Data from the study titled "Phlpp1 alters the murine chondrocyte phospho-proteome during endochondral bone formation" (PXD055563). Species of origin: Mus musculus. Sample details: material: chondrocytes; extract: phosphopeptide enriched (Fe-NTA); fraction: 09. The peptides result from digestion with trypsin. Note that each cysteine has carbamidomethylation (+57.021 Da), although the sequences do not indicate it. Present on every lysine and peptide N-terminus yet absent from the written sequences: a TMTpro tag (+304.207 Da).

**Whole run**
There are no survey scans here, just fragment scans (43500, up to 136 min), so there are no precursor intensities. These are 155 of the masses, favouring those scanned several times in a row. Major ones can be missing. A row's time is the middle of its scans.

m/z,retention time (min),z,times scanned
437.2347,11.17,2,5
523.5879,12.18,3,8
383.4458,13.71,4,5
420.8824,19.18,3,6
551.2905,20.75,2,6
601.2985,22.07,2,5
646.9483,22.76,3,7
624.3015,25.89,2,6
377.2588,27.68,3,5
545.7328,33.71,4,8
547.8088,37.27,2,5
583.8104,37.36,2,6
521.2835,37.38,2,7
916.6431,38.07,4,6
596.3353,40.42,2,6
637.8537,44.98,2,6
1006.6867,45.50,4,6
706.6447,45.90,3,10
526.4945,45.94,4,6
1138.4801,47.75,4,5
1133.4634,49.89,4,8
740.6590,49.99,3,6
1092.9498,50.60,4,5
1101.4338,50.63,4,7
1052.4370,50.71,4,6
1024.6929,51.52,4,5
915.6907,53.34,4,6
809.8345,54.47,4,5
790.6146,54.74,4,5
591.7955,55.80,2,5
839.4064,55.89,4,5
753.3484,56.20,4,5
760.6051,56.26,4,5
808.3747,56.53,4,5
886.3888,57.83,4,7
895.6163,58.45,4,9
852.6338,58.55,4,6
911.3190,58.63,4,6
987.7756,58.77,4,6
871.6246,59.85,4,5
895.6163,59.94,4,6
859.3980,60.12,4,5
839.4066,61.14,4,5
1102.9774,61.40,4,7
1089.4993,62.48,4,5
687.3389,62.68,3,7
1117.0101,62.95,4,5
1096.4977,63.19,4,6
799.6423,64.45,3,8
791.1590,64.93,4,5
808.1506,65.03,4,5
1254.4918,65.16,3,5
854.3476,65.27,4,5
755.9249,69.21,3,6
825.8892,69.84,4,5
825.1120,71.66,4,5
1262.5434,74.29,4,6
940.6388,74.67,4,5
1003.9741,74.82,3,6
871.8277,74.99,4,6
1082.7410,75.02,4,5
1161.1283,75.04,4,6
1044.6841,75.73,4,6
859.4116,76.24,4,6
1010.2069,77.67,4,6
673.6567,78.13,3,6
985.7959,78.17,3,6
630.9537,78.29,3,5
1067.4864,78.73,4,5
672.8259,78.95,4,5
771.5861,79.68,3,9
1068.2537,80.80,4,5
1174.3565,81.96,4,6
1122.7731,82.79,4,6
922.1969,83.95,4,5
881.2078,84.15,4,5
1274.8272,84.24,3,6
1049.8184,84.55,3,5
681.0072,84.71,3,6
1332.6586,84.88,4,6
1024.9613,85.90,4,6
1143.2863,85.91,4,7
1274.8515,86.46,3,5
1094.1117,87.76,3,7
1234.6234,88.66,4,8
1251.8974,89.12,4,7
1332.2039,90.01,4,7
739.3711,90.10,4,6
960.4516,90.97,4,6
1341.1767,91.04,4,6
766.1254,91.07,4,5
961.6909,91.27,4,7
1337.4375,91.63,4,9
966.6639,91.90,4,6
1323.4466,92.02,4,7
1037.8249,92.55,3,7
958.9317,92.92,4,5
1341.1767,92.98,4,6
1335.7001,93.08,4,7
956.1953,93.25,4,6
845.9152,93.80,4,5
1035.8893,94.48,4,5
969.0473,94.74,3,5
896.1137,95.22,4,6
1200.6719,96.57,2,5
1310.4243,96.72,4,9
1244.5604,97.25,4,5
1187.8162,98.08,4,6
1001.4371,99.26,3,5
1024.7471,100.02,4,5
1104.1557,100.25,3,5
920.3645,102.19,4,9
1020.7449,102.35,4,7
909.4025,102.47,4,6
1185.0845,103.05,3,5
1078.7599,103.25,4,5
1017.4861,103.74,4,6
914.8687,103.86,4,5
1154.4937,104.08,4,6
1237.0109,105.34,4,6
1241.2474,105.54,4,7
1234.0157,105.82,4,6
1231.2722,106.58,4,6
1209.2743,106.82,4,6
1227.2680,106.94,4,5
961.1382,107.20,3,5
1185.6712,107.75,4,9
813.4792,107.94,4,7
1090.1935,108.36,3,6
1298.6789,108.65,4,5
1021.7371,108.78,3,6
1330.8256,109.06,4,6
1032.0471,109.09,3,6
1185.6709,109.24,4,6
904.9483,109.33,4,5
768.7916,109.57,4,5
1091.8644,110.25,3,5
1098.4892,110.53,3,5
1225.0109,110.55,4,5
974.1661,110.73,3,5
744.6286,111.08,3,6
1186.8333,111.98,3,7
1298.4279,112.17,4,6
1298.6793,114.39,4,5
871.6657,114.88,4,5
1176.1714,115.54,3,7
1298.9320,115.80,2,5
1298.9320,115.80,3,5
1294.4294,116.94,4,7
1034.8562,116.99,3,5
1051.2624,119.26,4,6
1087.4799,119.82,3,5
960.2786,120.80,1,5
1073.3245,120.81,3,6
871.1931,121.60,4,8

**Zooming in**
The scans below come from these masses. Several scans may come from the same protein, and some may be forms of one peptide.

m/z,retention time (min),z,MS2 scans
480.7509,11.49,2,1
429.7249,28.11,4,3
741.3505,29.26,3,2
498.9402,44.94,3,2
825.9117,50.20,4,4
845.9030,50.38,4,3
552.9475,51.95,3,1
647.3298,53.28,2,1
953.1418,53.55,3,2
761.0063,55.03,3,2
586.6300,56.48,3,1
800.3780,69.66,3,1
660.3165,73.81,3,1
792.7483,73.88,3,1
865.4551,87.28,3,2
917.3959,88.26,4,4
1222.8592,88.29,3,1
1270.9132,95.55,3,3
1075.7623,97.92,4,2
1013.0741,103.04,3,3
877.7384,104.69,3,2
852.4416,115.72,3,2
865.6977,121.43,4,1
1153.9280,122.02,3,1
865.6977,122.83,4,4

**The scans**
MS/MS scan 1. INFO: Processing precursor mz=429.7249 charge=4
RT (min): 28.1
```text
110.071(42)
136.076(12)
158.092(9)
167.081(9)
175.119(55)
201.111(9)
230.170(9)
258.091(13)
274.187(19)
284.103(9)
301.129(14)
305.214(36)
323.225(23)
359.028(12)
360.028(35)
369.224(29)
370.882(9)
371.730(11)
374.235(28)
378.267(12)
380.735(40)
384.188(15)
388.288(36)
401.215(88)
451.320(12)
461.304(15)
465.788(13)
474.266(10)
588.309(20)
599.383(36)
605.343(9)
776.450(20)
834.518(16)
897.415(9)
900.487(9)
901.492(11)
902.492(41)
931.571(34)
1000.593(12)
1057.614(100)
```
Assigned peaks: nothing assigned
Best match: none found

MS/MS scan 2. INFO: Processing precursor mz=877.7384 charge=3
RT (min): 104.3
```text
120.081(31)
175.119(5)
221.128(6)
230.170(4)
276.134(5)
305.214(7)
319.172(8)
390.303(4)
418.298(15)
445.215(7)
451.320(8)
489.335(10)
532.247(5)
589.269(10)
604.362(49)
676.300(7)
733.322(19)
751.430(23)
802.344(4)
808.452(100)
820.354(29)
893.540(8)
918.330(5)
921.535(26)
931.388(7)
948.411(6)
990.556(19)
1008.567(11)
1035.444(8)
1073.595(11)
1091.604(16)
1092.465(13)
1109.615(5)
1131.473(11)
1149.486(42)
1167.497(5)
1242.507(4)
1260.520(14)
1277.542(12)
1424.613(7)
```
Assigned peaks: immonium F = 120.081, y1 = 175.119, int FQ = 276.134, tag ion = 305.214, y3 = 319.172, a1 = 390.303, b1 = 418.298, y5-H3PO4 = 445.215, b2 = 489.335, y6-H3PO4 = 532.247, y7-H3PO4 = 589.269, b3 = 604.362, y8-H3PO4 = 676.300, y9-H3PO4 = 733.322, b4 = 751.430, b5 = 808.452, y10-H3PO4 = 820.354, a6 = 893.540, y10 = 918.330, b6 = 921.535, y11-H3PO4 = 948.411, b7-H2O = 990.556, b7 = 1008.567, y12-H3PO4 = 1035.444, b8-H2O = 1091.604, y13-H3PO4 = 1092.465, b8 = 1109.615, y14-H3PO4 = 1149.486, y15-H3PO4 = 1277.542, y16-H3PO4 = 1424.613
Best match: LADFGLSTFQGGSQSGSGSGS(ph)GSR (good) / LADFGLSTFQGGSQSGSGS(ph)GSGSR (speculative) / LADFGLSTFQGGSQSGSGSGSGS(ph)R (speculative)

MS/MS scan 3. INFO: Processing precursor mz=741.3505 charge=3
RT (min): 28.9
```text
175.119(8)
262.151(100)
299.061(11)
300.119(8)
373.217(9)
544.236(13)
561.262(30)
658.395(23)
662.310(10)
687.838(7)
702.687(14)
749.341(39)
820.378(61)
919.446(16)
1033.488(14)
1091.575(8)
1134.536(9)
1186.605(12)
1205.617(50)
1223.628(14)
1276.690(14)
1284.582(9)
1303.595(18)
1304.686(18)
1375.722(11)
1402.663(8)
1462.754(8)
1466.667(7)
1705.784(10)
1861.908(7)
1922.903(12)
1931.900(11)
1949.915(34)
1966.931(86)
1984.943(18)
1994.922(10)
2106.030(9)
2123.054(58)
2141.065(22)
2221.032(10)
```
Assigned peaks: y1 = 175.119, y2 = 262.151, int PSD = 300.119, b4-H3PO4++ = 373.217, y5-NH3 = 544.236, y5 = 561.262, b3-H3PO4 = 658.395, y6 = 662.310, y7 = 749.341, y8 = 820.378, y9 = 919.446, y10 = 1033.488, b8-H3PO4 = 1091.575, y11 = 1134.536, b9-H3PO4 = 1205.617, b9 = 1303.595, b10-H3PO4 = 1304.686, b11-H3PO4 = 1375.722, b10 = 1402.663, b12-H3PO4 = 1462.754, y15 = 1466.667
Best match: RQS(ph)SGSTTNVASTPSDSR (fair) / RQSS(ph)GSTTNVASTPSDSR (speculative)

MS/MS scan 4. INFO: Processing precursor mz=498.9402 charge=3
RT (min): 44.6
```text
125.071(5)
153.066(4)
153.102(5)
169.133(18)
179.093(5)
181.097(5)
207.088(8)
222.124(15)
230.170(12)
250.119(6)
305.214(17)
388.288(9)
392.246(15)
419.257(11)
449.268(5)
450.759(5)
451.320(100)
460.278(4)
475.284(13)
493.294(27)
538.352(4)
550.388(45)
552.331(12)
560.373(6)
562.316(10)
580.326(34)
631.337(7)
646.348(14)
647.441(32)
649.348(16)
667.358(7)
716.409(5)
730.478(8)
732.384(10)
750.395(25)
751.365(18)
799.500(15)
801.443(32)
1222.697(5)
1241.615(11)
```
Assigned peaks: tag ion = 305.214, b1 = 392.246, y1 = 451.320, b2-H2O = 475.284, b2 = 493.294, y2 = 550.388, a3 = 552.331, b3-H2O = 562.316, b3 = 580.326, y3 = 647.441, b4-H2O = 649.348, b4 = 667.358, y4-H3PO4 = 730.478, b5-H3PO4 = 750.395
Best match: STSST(ph)PVK (good)

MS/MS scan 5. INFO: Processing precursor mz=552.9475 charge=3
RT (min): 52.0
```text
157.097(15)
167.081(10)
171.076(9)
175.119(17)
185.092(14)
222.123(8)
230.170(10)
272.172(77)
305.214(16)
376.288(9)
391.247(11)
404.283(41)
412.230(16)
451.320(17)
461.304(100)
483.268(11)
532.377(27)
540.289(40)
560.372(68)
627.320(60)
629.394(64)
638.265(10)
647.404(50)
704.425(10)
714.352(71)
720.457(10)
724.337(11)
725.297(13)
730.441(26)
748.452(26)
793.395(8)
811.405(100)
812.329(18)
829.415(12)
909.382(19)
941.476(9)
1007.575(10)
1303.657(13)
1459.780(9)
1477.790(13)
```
Assigned peaks: int GV = 157.097, int PS-H2O = 167.081, y1 = 175.119, int PS = 185.092, y2 = 272.172, tag ion = 305.214, a1 = 376.288, b1 = 404.283, y4-H3PO4 = 412.230, b2 = 461.304, y5-H3PO4 = 483.268, a3 = 532.377, y6-H3PO4 = 540.289, b3 = 560.372, y7-H3PO4 = 627.320, b4-H2O = 629.394, y6 = 638.265, b4 = 647.404, y8-H3PO4 = 714.352, a5 = 720.457, y7 = 725.297, b5-H2O = 730.441, b5 = 748.452, y9-H3PO4 = 811.405, y8 = 812.329, y9 = 909.382
Best match: VGVSTPSSGAAS(ph)PR (firm)

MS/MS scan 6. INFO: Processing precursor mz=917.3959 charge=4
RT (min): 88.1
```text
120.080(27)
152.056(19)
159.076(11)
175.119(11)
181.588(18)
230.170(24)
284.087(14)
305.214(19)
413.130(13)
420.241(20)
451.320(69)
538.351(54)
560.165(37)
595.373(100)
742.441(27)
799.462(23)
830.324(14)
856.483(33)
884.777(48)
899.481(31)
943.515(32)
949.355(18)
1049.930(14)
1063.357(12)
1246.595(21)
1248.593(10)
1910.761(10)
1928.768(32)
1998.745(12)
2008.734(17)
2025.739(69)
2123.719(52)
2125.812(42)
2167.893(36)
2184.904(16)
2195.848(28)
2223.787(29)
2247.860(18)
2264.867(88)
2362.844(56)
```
Assigned peaks: immonium F = 120.080, tag ion = 305.214, b1 = 420.241, y1 = 451.320, y2 = 538.351, y3 = 595.373, y4 = 742.441, y5 = 799.462, b4 = 830.324, y6 = 856.483, y7 = 943.515, b14-H3PO4++ = 949.355, b16-H3PO4 = 2125.812, b16 = 2223.787
Best match: DS(ph)QDTS(ph)AEQSDHDDEVASLASASGGFGSK (speculative) / DS(ph)QDT(ph)SAEQSDHDDEVASLASASGGFGSK (speculative) / DS(ph)QDTSAEQS(ph)DHDDEVASLASASGGFGSK (speculative)

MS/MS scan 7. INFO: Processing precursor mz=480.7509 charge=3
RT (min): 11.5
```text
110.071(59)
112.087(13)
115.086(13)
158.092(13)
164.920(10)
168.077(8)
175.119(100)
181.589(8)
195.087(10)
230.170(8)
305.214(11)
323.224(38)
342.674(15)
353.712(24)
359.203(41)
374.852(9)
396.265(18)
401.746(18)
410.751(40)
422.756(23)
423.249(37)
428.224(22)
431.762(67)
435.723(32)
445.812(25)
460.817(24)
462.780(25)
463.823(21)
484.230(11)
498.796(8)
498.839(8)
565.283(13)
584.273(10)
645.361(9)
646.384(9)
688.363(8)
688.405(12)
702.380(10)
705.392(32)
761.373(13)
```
Assigned peaks: nothing assigned
Best match: unknown

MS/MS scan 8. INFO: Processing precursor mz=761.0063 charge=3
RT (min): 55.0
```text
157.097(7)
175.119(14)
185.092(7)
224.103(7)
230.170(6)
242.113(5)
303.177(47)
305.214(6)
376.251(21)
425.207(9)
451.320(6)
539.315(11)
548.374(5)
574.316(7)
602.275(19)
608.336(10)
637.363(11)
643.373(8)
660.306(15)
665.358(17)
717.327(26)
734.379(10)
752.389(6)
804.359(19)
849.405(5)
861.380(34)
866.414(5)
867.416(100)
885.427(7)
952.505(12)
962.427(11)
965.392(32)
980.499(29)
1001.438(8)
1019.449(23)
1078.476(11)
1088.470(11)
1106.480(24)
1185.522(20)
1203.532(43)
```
Assigned peaks: int PS-CO = 157.097, y1 = 175.119, int PS = 185.092, int PSG-H2O = 224.103, int PSG = 242.113, y3 = 303.177, tag ion = 305.214, b1 = 376.251, b2 = 539.315, y15++ = 602.275, b3-H3PO4 = 608.336, y8 = 660.306, b4-H3PO4 = 665.358, y9 = 717.327, b5-H3PO4 = 752.389, y10 = 804.359, y11 = 861.380, b6-H3PO4 = 867.416, y12 = 962.427, b6 = 965.392, b7-H3PO4 = 980.499, y13-H2O = 1001.438, y13 = 1019.449, b7 = 1078.476, y14-H2O = 1088.470, y14 = 1106.480, y15-H2O = 1185.522, y15 = 1203.532
Best match: AYS(ph)GSDLPSGTGSGGGGADGAR (fair) / AYSGS(ph)DLPSGTGSGGGGADGAR (speculative)

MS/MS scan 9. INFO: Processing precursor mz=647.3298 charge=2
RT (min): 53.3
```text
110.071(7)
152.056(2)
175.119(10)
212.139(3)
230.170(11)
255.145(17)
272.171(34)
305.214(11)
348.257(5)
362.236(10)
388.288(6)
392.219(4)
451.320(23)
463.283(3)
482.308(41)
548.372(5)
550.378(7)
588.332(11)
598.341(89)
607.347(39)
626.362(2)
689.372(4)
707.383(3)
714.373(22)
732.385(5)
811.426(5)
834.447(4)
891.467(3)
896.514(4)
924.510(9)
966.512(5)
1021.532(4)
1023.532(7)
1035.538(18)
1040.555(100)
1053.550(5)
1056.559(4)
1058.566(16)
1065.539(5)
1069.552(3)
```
Assigned peaks: y1 = 175.119, y2-NH3 = 255.145, y2 = 272.171, tag ion = 305.214, b1 = 362.236, y4 = 482.308, b3 = 588.332, precursor-H3PO4++ = 598.341, b5-H3PO4 = 714.373, b6-H3PO4 = 811.426, y8-H3PO4 = 834.447, b7-H3PO4 = 924.510
Best match: GPEGS(ph)PLPR (firm)

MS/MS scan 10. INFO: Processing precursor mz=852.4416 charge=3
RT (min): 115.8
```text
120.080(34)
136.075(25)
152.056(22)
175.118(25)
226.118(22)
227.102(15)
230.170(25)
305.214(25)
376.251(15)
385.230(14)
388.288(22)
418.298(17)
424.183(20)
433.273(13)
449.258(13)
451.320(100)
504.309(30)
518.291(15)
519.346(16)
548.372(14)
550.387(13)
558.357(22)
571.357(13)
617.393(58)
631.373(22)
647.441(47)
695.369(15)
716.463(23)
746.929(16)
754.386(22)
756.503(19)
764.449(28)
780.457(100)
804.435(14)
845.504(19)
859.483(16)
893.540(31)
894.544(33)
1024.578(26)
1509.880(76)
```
Assigned peaks: immonium F = 120.080, immonium Y = 136.075, int PQ = 226.118, tag ion = 305.214, b1 = 433.273, y1 = 451.320, b2 = 504.309, y2 = 550.387, b3 = 617.393, y3 = 647.441, y4-H3PO4 = 716.463, b4 = 780.457, y5-H3PO4 = 845.504, b5 = 893.540, b5 isotope = 894.544, b6 = 1024.578
Best match: QALYLMFDTPQES(ph)PVK (firm)

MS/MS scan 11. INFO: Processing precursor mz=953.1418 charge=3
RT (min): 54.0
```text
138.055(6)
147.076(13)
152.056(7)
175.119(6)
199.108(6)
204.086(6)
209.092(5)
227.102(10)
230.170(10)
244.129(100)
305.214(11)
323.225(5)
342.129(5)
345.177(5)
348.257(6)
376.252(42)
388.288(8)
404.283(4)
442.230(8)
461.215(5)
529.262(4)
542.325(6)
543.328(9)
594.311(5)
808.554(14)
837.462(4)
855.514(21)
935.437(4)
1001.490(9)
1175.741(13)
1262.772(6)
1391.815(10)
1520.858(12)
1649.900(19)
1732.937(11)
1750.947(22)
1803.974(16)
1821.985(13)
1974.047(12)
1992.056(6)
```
Assigned peaks: y1 = 147.076, int PT = 199.108, y2-NH3 = 227.102, y2 = 244.129, tag ion = 305.214, y3 = 345.177, a1 = 348.257, b1 = 376.252, y4 = 442.230, y5 = 529.262, b2 = 808.554, b6 = 1175.741, b7 = 1262.772, b8 = 1391.815, b9 = 1520.858, b10 = 1649.900, b11-H2O = 1732.937, b11 = 1750.947, b12-H2O = 1803.974, b12 = 1821.985, b14-H3PO4 = 1992.056
Best match: AKPAAQSEEETATS(ph)PAASPTPQ (good) / AKPAAQSEEETAT(ph)SPAASPTPQ (speculative)

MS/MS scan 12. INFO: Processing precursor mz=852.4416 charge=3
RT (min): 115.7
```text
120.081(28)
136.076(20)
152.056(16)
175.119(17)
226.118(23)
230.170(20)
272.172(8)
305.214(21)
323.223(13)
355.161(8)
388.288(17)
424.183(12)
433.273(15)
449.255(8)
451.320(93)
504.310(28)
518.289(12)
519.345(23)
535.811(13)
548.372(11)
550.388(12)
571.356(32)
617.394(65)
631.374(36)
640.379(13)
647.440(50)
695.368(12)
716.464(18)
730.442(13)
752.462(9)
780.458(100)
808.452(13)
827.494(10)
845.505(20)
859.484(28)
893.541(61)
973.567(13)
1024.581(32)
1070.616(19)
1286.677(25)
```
Same precursor as scan 10 and at about the same time. Shared peaks include scan 10's b2, b3, b4, b5, b6, y1, y2 and y3.
Assigned peaks: immonium F = 120.081, immonium Y = 136.076, int PQ = 226.118, tag ion = 305.214, int PQE = 355.161, b1 = 433.273, y1 = 451.320, b2 = 504.310, y7-H3PO4++ = 535.811, y2 = 550.388, b3 = 617.394, y3 = 647.440, y4-H3PO4 = 716.464, a4 = 752.462, b4 = 780.458, y5-H3PO4 = 845.505, b5 = 893.541, y6-H3PO4 = 973.567, b6 = 1024.581, y7-H3PO4 = 1070.616, b8 = 1286.677
Best match: QALYLMFDTPQES(ph)PVK (firm)

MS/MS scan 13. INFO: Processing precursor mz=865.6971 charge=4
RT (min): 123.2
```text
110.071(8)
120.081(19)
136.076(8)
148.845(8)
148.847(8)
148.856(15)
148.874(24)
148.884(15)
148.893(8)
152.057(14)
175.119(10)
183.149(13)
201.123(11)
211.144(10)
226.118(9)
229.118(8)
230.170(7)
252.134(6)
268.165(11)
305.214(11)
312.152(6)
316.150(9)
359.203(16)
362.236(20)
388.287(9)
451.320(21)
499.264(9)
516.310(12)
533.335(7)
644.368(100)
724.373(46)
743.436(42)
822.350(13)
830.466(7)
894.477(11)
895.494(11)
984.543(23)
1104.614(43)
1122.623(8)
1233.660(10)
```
Assigned peaks: y1 = 175.119, int PL-CO = 183.149, int LS = 201.123, int PL = 211.144, int PQ = 226.118, int LD = 229.118, int PLG = 268.165, tag ion = 305.214, int SLD = 316.150, y3 = 359.203, b1 = 362.236, y5-H3PO4 = 499.264, b3 = 516.310, b4 = 644.368, y7-H3PO4 = 724.373, b5 = 743.436, y7 = 822.350, b6 = 830.466, y9-H3PO4 = 894.477, b8-H2O = 984.543, y11-H3PO4 = 1104.614, y12-H3PO4 = 1233.660
Best match: GPGQVSTAASALSLDLQEVEPLGLPQAS(ph)PSR (good)

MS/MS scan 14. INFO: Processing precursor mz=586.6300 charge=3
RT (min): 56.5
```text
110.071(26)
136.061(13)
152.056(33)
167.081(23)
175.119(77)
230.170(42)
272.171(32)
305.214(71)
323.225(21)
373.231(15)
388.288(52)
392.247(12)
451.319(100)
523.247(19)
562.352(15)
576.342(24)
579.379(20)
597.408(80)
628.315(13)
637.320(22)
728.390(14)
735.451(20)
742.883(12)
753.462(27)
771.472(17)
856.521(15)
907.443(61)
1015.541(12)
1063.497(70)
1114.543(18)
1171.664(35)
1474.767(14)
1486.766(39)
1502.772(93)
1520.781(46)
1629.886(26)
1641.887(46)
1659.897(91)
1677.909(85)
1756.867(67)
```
Assigned peaks: y1 = 175.119, tag ion = 305.214, b2 = 576.342, y5 = 597.408, b9-H3PO4++ = 637.320, y7-H3PO4 = 753.462, b5 = 907.443, b7-H3PO4 = 1063.497
Best match: RDSEDSS(ph)PLLVR (fair) / RDSEDS(ph)SPLLVR (speculative)

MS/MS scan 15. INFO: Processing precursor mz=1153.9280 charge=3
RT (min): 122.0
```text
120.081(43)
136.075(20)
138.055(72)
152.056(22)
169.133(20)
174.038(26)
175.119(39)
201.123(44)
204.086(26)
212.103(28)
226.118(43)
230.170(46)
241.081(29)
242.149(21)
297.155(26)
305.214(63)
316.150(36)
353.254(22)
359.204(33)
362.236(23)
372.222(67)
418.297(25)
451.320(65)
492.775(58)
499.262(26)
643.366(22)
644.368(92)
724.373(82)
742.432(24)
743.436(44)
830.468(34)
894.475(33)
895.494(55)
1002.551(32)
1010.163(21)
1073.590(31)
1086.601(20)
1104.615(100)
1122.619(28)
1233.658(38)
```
Same neutral mass as scan 13, in a different charge state. The peaks in common include that scan's b1, b4, b5, b6, y1 and y3.
Assigned peaks: y1 = 175.119, int PQA = 297.155, tag ion = 305.214, int SLD = 316.150, y3 = 359.204, b1 = 362.236, y5-H3PO4 = 499.262, b4 = 644.368, y7-H3PO4 = 724.373, b5 = 743.436, b6 = 830.468, y9-H3PO4 = 894.475, b8 = 1002.551, b9 = 1073.590, y11-H3PO4 = 1104.615, y12-H3PO4 = 1233.658
Best match: GPGQVSTAASALSLDLQEVEPLGLPQAS(ph)PSR (good)

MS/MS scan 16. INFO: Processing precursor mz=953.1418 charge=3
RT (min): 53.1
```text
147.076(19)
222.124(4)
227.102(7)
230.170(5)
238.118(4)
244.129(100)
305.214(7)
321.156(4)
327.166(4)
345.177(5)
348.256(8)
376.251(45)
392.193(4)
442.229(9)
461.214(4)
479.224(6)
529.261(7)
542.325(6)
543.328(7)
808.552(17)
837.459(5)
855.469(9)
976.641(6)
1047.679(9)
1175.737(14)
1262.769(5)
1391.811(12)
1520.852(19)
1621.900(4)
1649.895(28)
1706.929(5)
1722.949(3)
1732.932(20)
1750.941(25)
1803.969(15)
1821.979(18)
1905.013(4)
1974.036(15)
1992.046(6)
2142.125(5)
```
The same precursor as scan 11. Recurring here: scan 11's b10, b11, b12, y1, y2, y3, y4 and y5.
Assigned peaks: y1 = 147.076, y2-NH3 = 227.102, y2 = 244.129, tag ion = 305.214, y3-H2O = 327.166, y3 = 345.177, a1 = 348.256, b1 = 376.251, y4 = 442.229, y5 = 529.261, b2 = 808.552, b4 = 976.641, b5 = 1047.679, b6 = 1175.737, b7 = 1262.769, b8 = 1391.811, b9 = 1520.852, a10 = 1621.900, b10 = 1649.895, a11 = 1722.949, b11-H2O = 1732.932, b11 = 1750.941, b12-H2O = 1803.969, b12 = 1821.979, b13-H2O = 1905.013, b14-H3PO4 = 1992.046
Best match: AKPAAQSEEETATS(ph)PAASPTPQ (fair) / AKPAAQSEEETAT(ph)SPAASPTPQ (speculative)

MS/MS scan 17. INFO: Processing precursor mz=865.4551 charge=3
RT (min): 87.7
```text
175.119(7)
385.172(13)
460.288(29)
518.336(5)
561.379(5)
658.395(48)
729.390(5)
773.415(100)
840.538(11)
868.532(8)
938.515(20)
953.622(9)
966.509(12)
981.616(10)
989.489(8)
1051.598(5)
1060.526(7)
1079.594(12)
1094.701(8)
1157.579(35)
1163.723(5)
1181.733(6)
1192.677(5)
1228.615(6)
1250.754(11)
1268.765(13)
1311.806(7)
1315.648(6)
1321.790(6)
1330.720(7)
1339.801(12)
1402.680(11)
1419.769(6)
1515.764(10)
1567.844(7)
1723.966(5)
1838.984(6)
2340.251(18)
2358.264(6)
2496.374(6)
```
Assigned peaks: y1 = 175.119, int PATD = 385.172, y4 = 460.288, b2 = 518.336, a3 = 561.379, b4-H3PO4 = 658.395, y7 = 773.415, b6-H3PO4 = 868.532, a6 = 938.515, b6 = 966.509, b7-H3PO4 = 981.616, y9 = 989.489, a7 = 1051.598, y10 = 1060.526, b7 = 1079.594, b8-H3PO4 = 1094.701, y11 = 1157.579, b9-H3PO4 = 1181.733, b8 = 1192.677, y12 = 1228.615, b10-H3PO4 = 1268.765, y13 = 1315.648, b11-H3PO4 = 1339.801, y14 = 1402.680, b11-H2O = 1419.769, y15 = 1515.764, b15-H3PO4 = 1723.966, y18 = 1838.984
Best match: GRAS(ph)PLLLSSAPATDPTDAITR (firm)

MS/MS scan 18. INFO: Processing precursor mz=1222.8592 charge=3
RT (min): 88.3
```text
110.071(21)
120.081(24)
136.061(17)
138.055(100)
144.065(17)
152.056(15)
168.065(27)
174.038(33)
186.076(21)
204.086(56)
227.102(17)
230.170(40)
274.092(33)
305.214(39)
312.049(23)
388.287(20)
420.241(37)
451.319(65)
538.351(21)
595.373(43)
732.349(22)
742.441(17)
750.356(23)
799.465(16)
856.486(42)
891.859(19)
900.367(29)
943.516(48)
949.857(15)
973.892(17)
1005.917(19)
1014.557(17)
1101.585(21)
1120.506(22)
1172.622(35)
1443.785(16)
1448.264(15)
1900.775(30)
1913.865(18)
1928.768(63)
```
Assigned peaks: immonium H = 110.071, immonium F = 120.081, tag ion = 305.214, b1 = 420.241, y1 = 451.319, y2 = 538.351, y3 = 595.373, b4-H2O = 732.349, y4 = 742.441, b4 = 750.356, y5 = 799.465, y6 = 856.486, y7 = 943.516, b15-H3PO4++ = 973.892, y8 = 1014.557, y9 = 1101.585, b8-H3PO4 = 1120.506, y10 = 1172.622
Best match: DSQDTS(ph)AEQSDHDDEVAS(ph)LASASGGFGSK (speculative) / DSQDT(ph)SAEQSDHDDEVAS(ph)LASASGGFGSK (speculative) / DSQDTS(ph)AEQS(ph)DHDDEVASLASASGGFGSK (speculative) / DSQDT(ph)SAEQS(ph)DHDDEVASLASASGGFGSK (speculative)

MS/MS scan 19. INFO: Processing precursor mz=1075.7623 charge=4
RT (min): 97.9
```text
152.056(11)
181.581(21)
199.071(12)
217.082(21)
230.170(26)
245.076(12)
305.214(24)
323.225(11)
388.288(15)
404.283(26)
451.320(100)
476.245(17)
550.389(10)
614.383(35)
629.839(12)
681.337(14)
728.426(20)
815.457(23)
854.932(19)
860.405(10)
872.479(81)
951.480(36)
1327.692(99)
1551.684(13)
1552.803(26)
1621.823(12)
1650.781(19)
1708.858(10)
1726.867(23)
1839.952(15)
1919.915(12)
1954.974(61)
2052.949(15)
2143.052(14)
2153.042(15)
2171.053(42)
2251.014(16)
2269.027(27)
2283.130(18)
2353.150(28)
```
Assigned peaks: int SE-H2O = 199.071, int SE = 217.082, int DE = 245.076, tag ion = 305.214, y1 = 451.320, b6++ = 476.245, y2 = 614.383, b9++ = 629.839, b4 = 681.337, y3 = 728.426, y4 = 815.457, b13-H2O++ = 860.405, y5 = 872.479, b6 = 951.480, b10-H3PO4 = 1327.692, b12-H3PO4 = 1552.803, b12 = 1650.781, b14-H3PO4 = 1726.867, b15-H3PO4 = 1839.952, b15-H2O = 1919.915, b16-H3PO4 = 1954.974, b16 = 2052.949, y17-H2O = 2143.052, b18-H3PO4 = 2171.053, b18-H2O = 2251.014, b18 = 2269.027
Best match: SSSDRNPPLS(ph)PQSSIDSELSASELDEDSIGSNYK (good)

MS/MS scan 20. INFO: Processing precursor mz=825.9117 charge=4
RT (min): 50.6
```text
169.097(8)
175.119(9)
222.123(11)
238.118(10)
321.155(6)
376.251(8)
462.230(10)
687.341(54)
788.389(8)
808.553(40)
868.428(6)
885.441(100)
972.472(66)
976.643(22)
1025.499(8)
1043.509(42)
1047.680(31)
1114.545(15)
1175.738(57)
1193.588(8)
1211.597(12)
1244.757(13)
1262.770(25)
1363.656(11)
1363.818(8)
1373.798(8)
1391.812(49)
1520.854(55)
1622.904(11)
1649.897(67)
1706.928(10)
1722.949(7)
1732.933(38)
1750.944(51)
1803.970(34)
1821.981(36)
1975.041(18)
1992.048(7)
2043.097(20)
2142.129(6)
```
Relative to scan 11, this peptide measures about 443.21 Da heavier. Recurring here: scan 11's b2, b6, b7, b8, b9, b10, b11 and b12. Shifted by that mass: that scan's y2 to 687.341 (y6 here), y3 to 788.389 (y7 here), y4 to 885.441 (y8 here), y5 to 972.472 (y9 here).
Assigned peaks: int PA = 169.097, y1 = 175.119, b1 = 376.251, y4 = 462.230, y6 = 687.341, y7 = 788.389, b2 = 808.553, y8 = 885.441, y9 = 972.472, b4 = 976.643, y10-H2O = 1025.499, y10 = 1043.509, b5 = 1047.680, y11 = 1114.545, b6 = 1175.738, y12-H2O = 1193.588, y12 = 1211.597, b7-H2O = 1244.757, b7 = 1262.770, a8 = 1363.818, b8-H2O = 1373.798, b8 = 1391.812, b9 = 1520.854, b10 = 1649.897, a11 = 1722.949, b11-H2O = 1732.933, b11 = 1750.944, b12-H2O = 1803.970, b12 = 1821.981, b14-H3PO4 = 1992.048
Best match: AKPAAQSEEETATS(ph)PAASPTPQSAER (good) / AKPAAQSEEETAT(ph)SPAASPTPQSAER (speculative)

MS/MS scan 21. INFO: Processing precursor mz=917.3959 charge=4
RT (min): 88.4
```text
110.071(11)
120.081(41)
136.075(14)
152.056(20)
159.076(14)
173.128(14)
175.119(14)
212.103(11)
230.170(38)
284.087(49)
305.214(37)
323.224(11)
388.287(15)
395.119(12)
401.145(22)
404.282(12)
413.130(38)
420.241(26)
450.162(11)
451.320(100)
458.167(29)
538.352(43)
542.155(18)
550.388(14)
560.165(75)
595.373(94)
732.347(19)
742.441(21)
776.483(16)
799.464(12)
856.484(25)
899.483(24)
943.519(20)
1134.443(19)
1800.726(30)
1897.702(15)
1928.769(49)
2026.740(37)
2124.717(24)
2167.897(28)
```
Assigned peaks: immonium H = 110.071, immonium F = 120.081, int AS = 159.076, tag ion = 305.214, b1 = 420.241, y1 = 451.320, y2 = 538.352, y3 = 595.373, b4-H3PO4 = 732.347, y4 = 742.441, y5 = 799.464, y6 = 856.484, y7 = 943.519, b14-H3PO4 = 1897.702, b15-H3PO4 = 2026.740, b15 = 2124.717
Best match: DS(ph)QDTS(ph)AEQSDHDDEVASLASASGGFGSK (speculative) / DS(ph)QDT(ph)SAEQSDHDDEVASLASASGGFGSK (speculative) / DS(ph)QDTSAEQS(ph)DHDDEVASLASASGGFGSK (speculative)

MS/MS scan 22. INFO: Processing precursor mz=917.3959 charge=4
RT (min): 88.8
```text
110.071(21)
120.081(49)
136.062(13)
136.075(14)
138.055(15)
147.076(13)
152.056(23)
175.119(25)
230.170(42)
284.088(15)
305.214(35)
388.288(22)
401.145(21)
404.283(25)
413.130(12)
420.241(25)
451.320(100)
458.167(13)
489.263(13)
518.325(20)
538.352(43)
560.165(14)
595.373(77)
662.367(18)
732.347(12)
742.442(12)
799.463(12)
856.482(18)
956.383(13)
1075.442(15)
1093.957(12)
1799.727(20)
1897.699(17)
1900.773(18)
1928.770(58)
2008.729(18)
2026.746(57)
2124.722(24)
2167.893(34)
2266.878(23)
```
Assigned peaks: immonium H = 110.071, immonium F = 120.081, tag ion = 305.214, b1 = 420.241, y1 = 451.320, b2-H3PO4 = 489.263, y2 = 538.352, y3 = 595.373, b4-H3PO4 = 732.347, y4 = 742.442, y5 = 799.463, y6 = 856.482, b14-H3PO4 = 1897.699, b15-H3PO4 = 2026.746, b15 = 2124.722
Best match: DS(ph)QDTS(ph)AEQSDHDDEVASLASASGGFGSK (speculative) / DS(ph)QDTSAEQS(ph)DHDDEVASLASASGGFGSK (speculative) / DS(ph)QDT(ph)SAEQSDHDDEVASLASASGGFGSK (speculative)

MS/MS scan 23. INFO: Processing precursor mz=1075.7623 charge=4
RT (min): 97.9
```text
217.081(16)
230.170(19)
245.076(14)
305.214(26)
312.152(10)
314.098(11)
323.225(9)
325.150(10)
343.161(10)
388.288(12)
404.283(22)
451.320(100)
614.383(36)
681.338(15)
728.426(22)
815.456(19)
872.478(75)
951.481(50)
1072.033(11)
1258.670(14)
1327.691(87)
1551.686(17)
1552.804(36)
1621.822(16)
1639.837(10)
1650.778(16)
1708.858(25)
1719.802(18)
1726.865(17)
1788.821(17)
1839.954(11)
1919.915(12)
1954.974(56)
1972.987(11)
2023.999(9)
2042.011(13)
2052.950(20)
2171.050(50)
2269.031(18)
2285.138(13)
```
The same precursor as scan 19 and at about the same time. Recurring here: that scan's b12, b16, b18, y1, y2, y3, y4 and y5.
Assigned peaks: int SE = 217.081, int DE = 245.076, tag ion = 305.214, y1 = 451.320, y2 = 614.383, b4 = 681.338, y3 = 728.426, y4 = 815.456, y5 = 872.478, b6 = 951.481, b9 = 1258.670, b10-H3PO4 = 1327.691, b12-H3PO4 = 1552.804, b13-H3PO4 = 1639.837, b12 = 1650.778, b13-H2O = 1719.802, b14-H3PO4 = 1726.865, b15-H3PO4 = 1839.954, b15-H2O = 1919.915, b16-H3PO4 = 1954.974, b17-H3PO4 = 2042.011, b16 = 2052.950, b18-H3PO4 = 2171.050, b18 = 2269.031
Best match: SSSDRNPPLS(ph)PQSSIDSELSASELDEDSIGSNYK (good)

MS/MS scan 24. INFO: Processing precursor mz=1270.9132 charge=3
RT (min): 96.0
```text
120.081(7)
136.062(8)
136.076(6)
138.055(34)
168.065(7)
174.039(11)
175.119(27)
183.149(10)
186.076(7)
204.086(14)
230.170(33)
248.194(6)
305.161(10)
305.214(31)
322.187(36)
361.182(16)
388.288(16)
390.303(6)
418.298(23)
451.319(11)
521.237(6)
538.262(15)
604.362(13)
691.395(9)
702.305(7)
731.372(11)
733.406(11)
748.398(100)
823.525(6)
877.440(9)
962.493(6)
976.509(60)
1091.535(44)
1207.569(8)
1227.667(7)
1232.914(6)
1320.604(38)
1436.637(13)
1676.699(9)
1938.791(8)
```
Assigned peaks: immonium F = 120.081, y1 = 175.119, y2-NH3 = 305.161, tag ion = 305.214, y2 = 322.187, a1 = 390.303, b1 = 418.298, y4-NH3 = 521.237, y4 = 538.262, b3 = 604.362, b7++ = 691.395, y6-NH3 = 731.372, b4 = 733.406, y6 = 748.398, y7 = 877.440, y8 = 976.509, y9 = 1091.535, y11 = 1320.604, y14-NH3 = 1676.699
Best match: LGEESKEPLS(ph)DEDEEDNDDVEPISEFR (good)

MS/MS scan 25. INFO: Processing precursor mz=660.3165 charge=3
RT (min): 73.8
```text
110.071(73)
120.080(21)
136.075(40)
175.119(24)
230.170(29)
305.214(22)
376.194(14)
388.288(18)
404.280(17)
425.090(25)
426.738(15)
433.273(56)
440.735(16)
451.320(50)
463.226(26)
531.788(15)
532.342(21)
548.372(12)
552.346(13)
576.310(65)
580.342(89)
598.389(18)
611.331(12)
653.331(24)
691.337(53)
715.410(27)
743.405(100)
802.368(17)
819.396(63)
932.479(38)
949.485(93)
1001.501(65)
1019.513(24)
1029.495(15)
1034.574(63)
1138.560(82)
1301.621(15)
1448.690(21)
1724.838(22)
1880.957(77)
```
Assigned peaks: immonium H = 110.071, immonium F = 120.080, immonium Y = 136.075, y1 = 175.119, tag ion = 305.214, y4 = 376.194, b1 = 433.273, b4++ = 440.735, y5 = 463.226, b6-H3PO4++ = 531.788, a2 = 552.346, y6 = 576.310, b2 = 580.342, b8-H3PO4++ = 653.331, y7 = 691.337, a3 = 715.410, b3 = 743.405, y8 = 819.396, y9 = 932.479, b5-H3PO4 = 949.485, y10-H3PO4 = 1001.501, y11-H3PO4 = 1138.560, y12-H3PO4 = 1301.621, y13-H3PO4 = 1448.690
Best match: QFYHS(ph)IQDLSGGSR (firm)

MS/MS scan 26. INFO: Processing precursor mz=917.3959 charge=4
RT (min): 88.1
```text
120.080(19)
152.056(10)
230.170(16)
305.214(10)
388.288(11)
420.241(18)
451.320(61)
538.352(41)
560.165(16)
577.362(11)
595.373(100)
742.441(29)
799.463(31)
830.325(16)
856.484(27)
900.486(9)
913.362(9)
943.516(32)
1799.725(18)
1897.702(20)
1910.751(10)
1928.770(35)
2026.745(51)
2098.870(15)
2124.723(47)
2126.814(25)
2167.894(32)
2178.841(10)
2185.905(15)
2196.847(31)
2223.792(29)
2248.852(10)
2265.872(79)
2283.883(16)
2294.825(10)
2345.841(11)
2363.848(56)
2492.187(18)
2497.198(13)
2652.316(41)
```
Assigned peaks: immonium F = 120.080, tag ion = 305.214, b1 = 420.241, y1 = 451.320, y2 = 538.352, y3-H2O = 577.362, y3 = 595.373, y4 = 742.441, y5 = 799.463, b4 = 830.325, y6 = 856.484, b5-H3PO4 = 913.362, y7 = 943.516, b14-H3PO4 = 1897.702, b15-H3PO4 = 2026.745, b15 = 2124.723, b17-H3PO4 = 2196.847, b16 = 2223.792, b18-H3PO4 = 2283.883, b17 = 2294.825, b18-H2O = 2363.848
Best match: DS(ph)QDT(ph)SAEQSDHDDEVASLASASGGFGSK (tentative) / DS(ph)QDTS(ph)AEQSDHDDEVASLASASGGFGSK (speculative) / DS(ph)QDTSAEQS(ph)DHDDEVASLASASGGFGSK (speculative)

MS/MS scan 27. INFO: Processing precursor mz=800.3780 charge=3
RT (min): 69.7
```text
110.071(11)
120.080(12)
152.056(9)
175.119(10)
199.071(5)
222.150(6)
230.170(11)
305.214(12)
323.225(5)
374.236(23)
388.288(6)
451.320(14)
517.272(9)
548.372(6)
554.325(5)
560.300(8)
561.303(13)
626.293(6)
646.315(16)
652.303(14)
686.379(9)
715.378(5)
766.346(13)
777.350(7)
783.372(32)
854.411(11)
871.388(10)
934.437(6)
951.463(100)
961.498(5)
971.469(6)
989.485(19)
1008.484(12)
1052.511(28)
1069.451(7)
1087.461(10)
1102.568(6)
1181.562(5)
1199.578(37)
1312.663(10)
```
Assigned peaks: immonium H = 110.071, immonium F = 120.080, y1 = 175.119, tag ion = 305.214, y4 = 517.272, y5 = 646.315, b3-H2O = 652.303, b4-H3PO4 = 686.379, b4-H2O = 766.346, y6 = 783.372, y7 = 854.411, b5 = 871.388, y8-NH3 = 934.437, y8 = 951.463, b7-H3PO4 = 989.485, y9 = 1052.511, b7-H2O = 1069.451, b7 = 1087.461, b8-H3PO4 = 1102.568, y10-H2O = 1181.562, y10 = 1199.578, y11 = 1312.663
Best match: S(ph)PTNSSEIFTPAHEENVR (firm)

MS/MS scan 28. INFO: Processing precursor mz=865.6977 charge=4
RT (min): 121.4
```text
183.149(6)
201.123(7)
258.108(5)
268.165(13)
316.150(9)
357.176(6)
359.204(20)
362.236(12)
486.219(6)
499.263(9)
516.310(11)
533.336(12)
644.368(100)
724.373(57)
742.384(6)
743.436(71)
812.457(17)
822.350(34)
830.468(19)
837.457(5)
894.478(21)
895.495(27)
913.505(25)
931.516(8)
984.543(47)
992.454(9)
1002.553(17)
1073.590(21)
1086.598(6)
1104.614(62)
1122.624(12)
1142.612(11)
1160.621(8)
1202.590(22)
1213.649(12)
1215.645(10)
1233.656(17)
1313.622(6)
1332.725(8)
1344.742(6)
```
Same neutral mass as scan 15, at another charge. Shared peaks include that scan's b1, b4, b5, b6, b8, b9 and y3.
Assigned peaks: int LS = 201.123, int QE = 258.108, int PLG = 268.165, int SLD = 316.150, int DLQ = 357.176, y3 = 359.204, b1 = 362.236, int DLQE = 486.219, y5-H3PO4 = 499.263, b3 = 516.310, b4 = 644.368, y7-H3PO4 = 724.373, b5 = 743.436, b6-H2O = 812.457, y7 = 822.350, b6 = 830.468, y8-H3PO4 = 837.457, y9-H3PO4 = 894.478, b7-H2O = 913.505, b7 = 931.516, b8-H2O = 984.543, y9 = 992.454, b8 = 1002.553, b9 = 1073.590, y11-H3PO4 = 1104.614, b10-H2O = 1142.612, b10 = 1160.621, y11 = 1202.590, b11-H2O = 1213.649, y12-H3PO4 = 1233.656, y12-H2O = 1313.622, y13-H3PO4 = 1332.725, b12 = 1344.742
Best match: GPGQVSTAASALSLDLQEVEPLGLPQAS(ph)PSR (firm)

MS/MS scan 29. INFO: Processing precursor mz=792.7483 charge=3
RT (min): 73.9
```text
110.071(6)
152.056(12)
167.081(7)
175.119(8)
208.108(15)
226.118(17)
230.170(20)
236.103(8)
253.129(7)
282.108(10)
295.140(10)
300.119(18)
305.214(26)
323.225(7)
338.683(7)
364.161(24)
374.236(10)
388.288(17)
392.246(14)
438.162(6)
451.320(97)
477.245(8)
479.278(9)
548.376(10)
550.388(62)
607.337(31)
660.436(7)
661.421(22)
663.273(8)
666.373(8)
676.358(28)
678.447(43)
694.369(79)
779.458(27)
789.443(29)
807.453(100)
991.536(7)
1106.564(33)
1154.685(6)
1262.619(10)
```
Assigned peaks: int PQ = 226.118, int PSD-H2O = 282.108, int PSD = 300.119, tag ion = 305.214, b1 = 392.246, y1 = 451.320, b2 = 479.278, y2 = 550.388, b3 = 607.337, y3-H2O = 660.436, y3-NH3 = 661.421, a4 = 666.373, b4-H2O = 676.358, y3 = 678.447, b4 = 694.369, a5 = 779.458, b5-H2O = 789.443, b5 = 807.453, b7 = 991.536, b8 = 1106.564, b10-H3PO4 = 1262.619
Best match: SSQSLPSDSS(ph)PQLQVK (fair) / SSQSLPSDS(ph)SPQLQVK (speculative)

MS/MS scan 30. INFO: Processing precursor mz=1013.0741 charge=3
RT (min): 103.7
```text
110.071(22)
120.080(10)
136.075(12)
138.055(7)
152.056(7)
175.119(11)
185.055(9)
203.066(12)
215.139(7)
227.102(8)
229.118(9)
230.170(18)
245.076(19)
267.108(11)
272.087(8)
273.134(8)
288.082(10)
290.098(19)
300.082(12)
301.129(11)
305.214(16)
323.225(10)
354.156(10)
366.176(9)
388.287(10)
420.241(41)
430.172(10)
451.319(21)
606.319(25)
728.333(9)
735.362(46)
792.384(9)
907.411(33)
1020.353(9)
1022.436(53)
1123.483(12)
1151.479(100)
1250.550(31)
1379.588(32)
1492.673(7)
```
Assigned peaks: immonium H = 110.071, immonium Y = 136.075, y2-H2O = 203.066, int EV = 229.118, int DE = 245.076, int EH = 267.108, int HY-CO = 273.134, int GDD = 288.082, y3-H3PO4 = 290.098, int HY = 301.129, tag ion = 305.214, int VEH = 366.176, b1 = 420.241, int EHY = 430.172, b2 = 606.319, b3 = 735.362, b4 = 792.384, b5 = 907.411, y9-H3PO4 = 1020.353, b6 = 1022.436, a7 = 1123.483, b7 = 1151.479, b8 = 1250.550, b9 = 1379.588, b10 = 1492.673
Best match: DWEGDDEVELAQVEHYAEDDS(ph)DS (fair) / DWEGDDEVELAQVEHYAEDDSDS(ph) (speculative)

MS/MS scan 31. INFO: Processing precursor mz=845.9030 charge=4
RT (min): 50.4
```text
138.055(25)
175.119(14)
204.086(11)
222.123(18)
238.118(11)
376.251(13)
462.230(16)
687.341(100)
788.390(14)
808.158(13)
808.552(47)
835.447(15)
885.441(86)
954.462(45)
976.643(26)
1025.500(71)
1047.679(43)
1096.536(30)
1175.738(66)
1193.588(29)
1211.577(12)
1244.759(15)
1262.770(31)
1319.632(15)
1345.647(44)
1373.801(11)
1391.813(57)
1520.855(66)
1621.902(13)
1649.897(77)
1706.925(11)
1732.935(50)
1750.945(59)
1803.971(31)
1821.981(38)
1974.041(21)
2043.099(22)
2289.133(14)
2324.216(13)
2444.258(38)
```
Compared with scan 20, this peptide measures about 79.97 Da heavier. The peaks in common include that scan's b10, b11, b12, y1, y4, y6, y7 and y8.
Assigned peaks: y1 = 175.119, b1 = 376.251, y4 = 462.230, y6 = 687.341, y7 = 788.390, b2 = 808.552, y8 = 885.441, y9-H3PO4 = 954.462, b4 = 976.643, y10-H3PO4 = 1025.500, b5 = 1047.679, y11-H3PO4 = 1096.536, b6 = 1175.738, y12-H3PO4 = 1193.588, b7-H2O = 1244.759, b7 = 1262.770, b8-H2O = 1373.801, b8 = 1391.813, b9 = 1520.855, a10 = 1621.902, b10 = 1649.897, b11-H2O = 1732.935, b11 = 1750.945, b12-H2O = 1803.971, b12 = 1821.981
Best match: AKPAAQSEEETATS(ph)PAAS(ph)PTPQSAER (good) / AKPAAQSEEETAT(ph)SPAAS(ph)PTPQSAER (speculative)

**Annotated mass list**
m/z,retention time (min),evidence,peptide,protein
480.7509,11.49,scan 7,no label,-
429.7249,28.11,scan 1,no label,-
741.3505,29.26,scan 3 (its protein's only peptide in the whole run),RQS(ph)SGSTTNVASTPSDSR (site uncertain),Clasp1 (rests on one peptide)
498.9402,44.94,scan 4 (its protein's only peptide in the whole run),STSST(ph)PVK,Kat14 (rests on one peptide)
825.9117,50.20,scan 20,AKPAAQSEEETATS(ph)PAASPTPQSAER (site uncertain),Eif3b
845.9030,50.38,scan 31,AKPAAQSEEETATS(ph)PAAS(ph)PTPQSAER (site uncertain),Eif3b
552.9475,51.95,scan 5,VGVSTPSSGAAS(ph)PR,Slain2
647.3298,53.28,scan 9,GPEGS(ph)PLPR,Tacc2
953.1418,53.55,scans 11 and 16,AKPAAQSEEETATS(ph)PAASPTPQ (site uncertain),Eif3b
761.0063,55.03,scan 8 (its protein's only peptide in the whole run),AYS(ph)GSDLPSGTGSGGGGADGAR (site uncertain),Znrf2 (rests on one peptide)
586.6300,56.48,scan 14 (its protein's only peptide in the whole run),RDSEDSS(ph)PLLVR (site uncertain),Skil (rests on one peptide)
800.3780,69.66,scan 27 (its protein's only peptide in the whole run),S(ph)PTNSSEIFTPAHEENVR,Mcrip1 (rests on one peptide)
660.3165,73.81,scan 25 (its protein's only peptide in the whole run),QFYHS(ph)IQDLSGGSR,Araf (rests on one peptide)
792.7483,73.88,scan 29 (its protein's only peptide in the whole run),SSQSLPSDSS(ph)PQLQVK (site uncertain),Synj1 (rests on one peptide)
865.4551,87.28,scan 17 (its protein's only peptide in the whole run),GRAS(ph)PLLLSSAPATDPTDAITR,Lrch3 (rests on one peptide)
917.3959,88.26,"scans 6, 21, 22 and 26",DS(ph)QDT(ph)SAEQSDHDDEVASLASASGGFGSK (site uncertain),Edc4
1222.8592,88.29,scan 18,DSQDTS(ph)AEQSDHDDEVAS(ph)LASASGGFGSK (site uncertain),Edc4
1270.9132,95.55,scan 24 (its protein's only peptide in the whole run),LGEESKEPLS(ph)DEDEEDNDDVEPISEFR,Clns1a (rests on one peptide)
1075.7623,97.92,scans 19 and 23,SSSDRNPPLS(ph)PQSSIDSELSASELDEDSIGSNYK,Slain2
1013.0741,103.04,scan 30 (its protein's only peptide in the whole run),DWEGDDEVELAQVEHYAEDDS(ph)DS (site uncertain),Ptges3l (rests on one peptide)
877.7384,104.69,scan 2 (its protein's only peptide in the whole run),LADFGLSTFQGGSQSGSGSGS(ph)GSR (site uncertain),Ripk3 (rests on one peptide)
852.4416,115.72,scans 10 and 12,QALYLMFDTPQES(ph)PVK,Tacc2
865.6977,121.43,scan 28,GPGQVSTAASALSLDLQEVEPLGLPQAS(ph)PSR,Edc4
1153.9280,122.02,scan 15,GPGQVSTAASALSLDLQEVEPLGLPQAS(ph)PSR,Edc4
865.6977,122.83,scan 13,GPGQVSTAASALSLDLQEVEPLGLPQAS(ph)PSR,Edc4

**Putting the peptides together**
- Scans 5, 19 and 23: 2 peptides of SLAIN motif-containing protein 2 (Slain2, Q8CI08). These scans cover residues 52-65 and 239-272 of its 581 residues.
- Scans 6, 13, 15, 18, 26 and 28: 2 peptides of Enhancer of mRNA-decapping protein 4 (Edc4, Q3UJB9). These scans cover residues 700-730 and 875-903 of its 1406 residues. Scans 21 and 22 may belong here too.
- Scans 9, 10 and 12: 2 peptides of Transforming, acidic coiled-coil containing protein 2 (Tacc2, E9Q8T1). These scans cover residues 82-90 and 2476-2491 of its 2879 residues.
- Scans 11, 16, 20 and 31: 2 peptides of Eukaryotic translation initiation factor 3 subunit B (Eif3b, Q8JZQ9). These scans cover residues 62-87 of its 803 residues.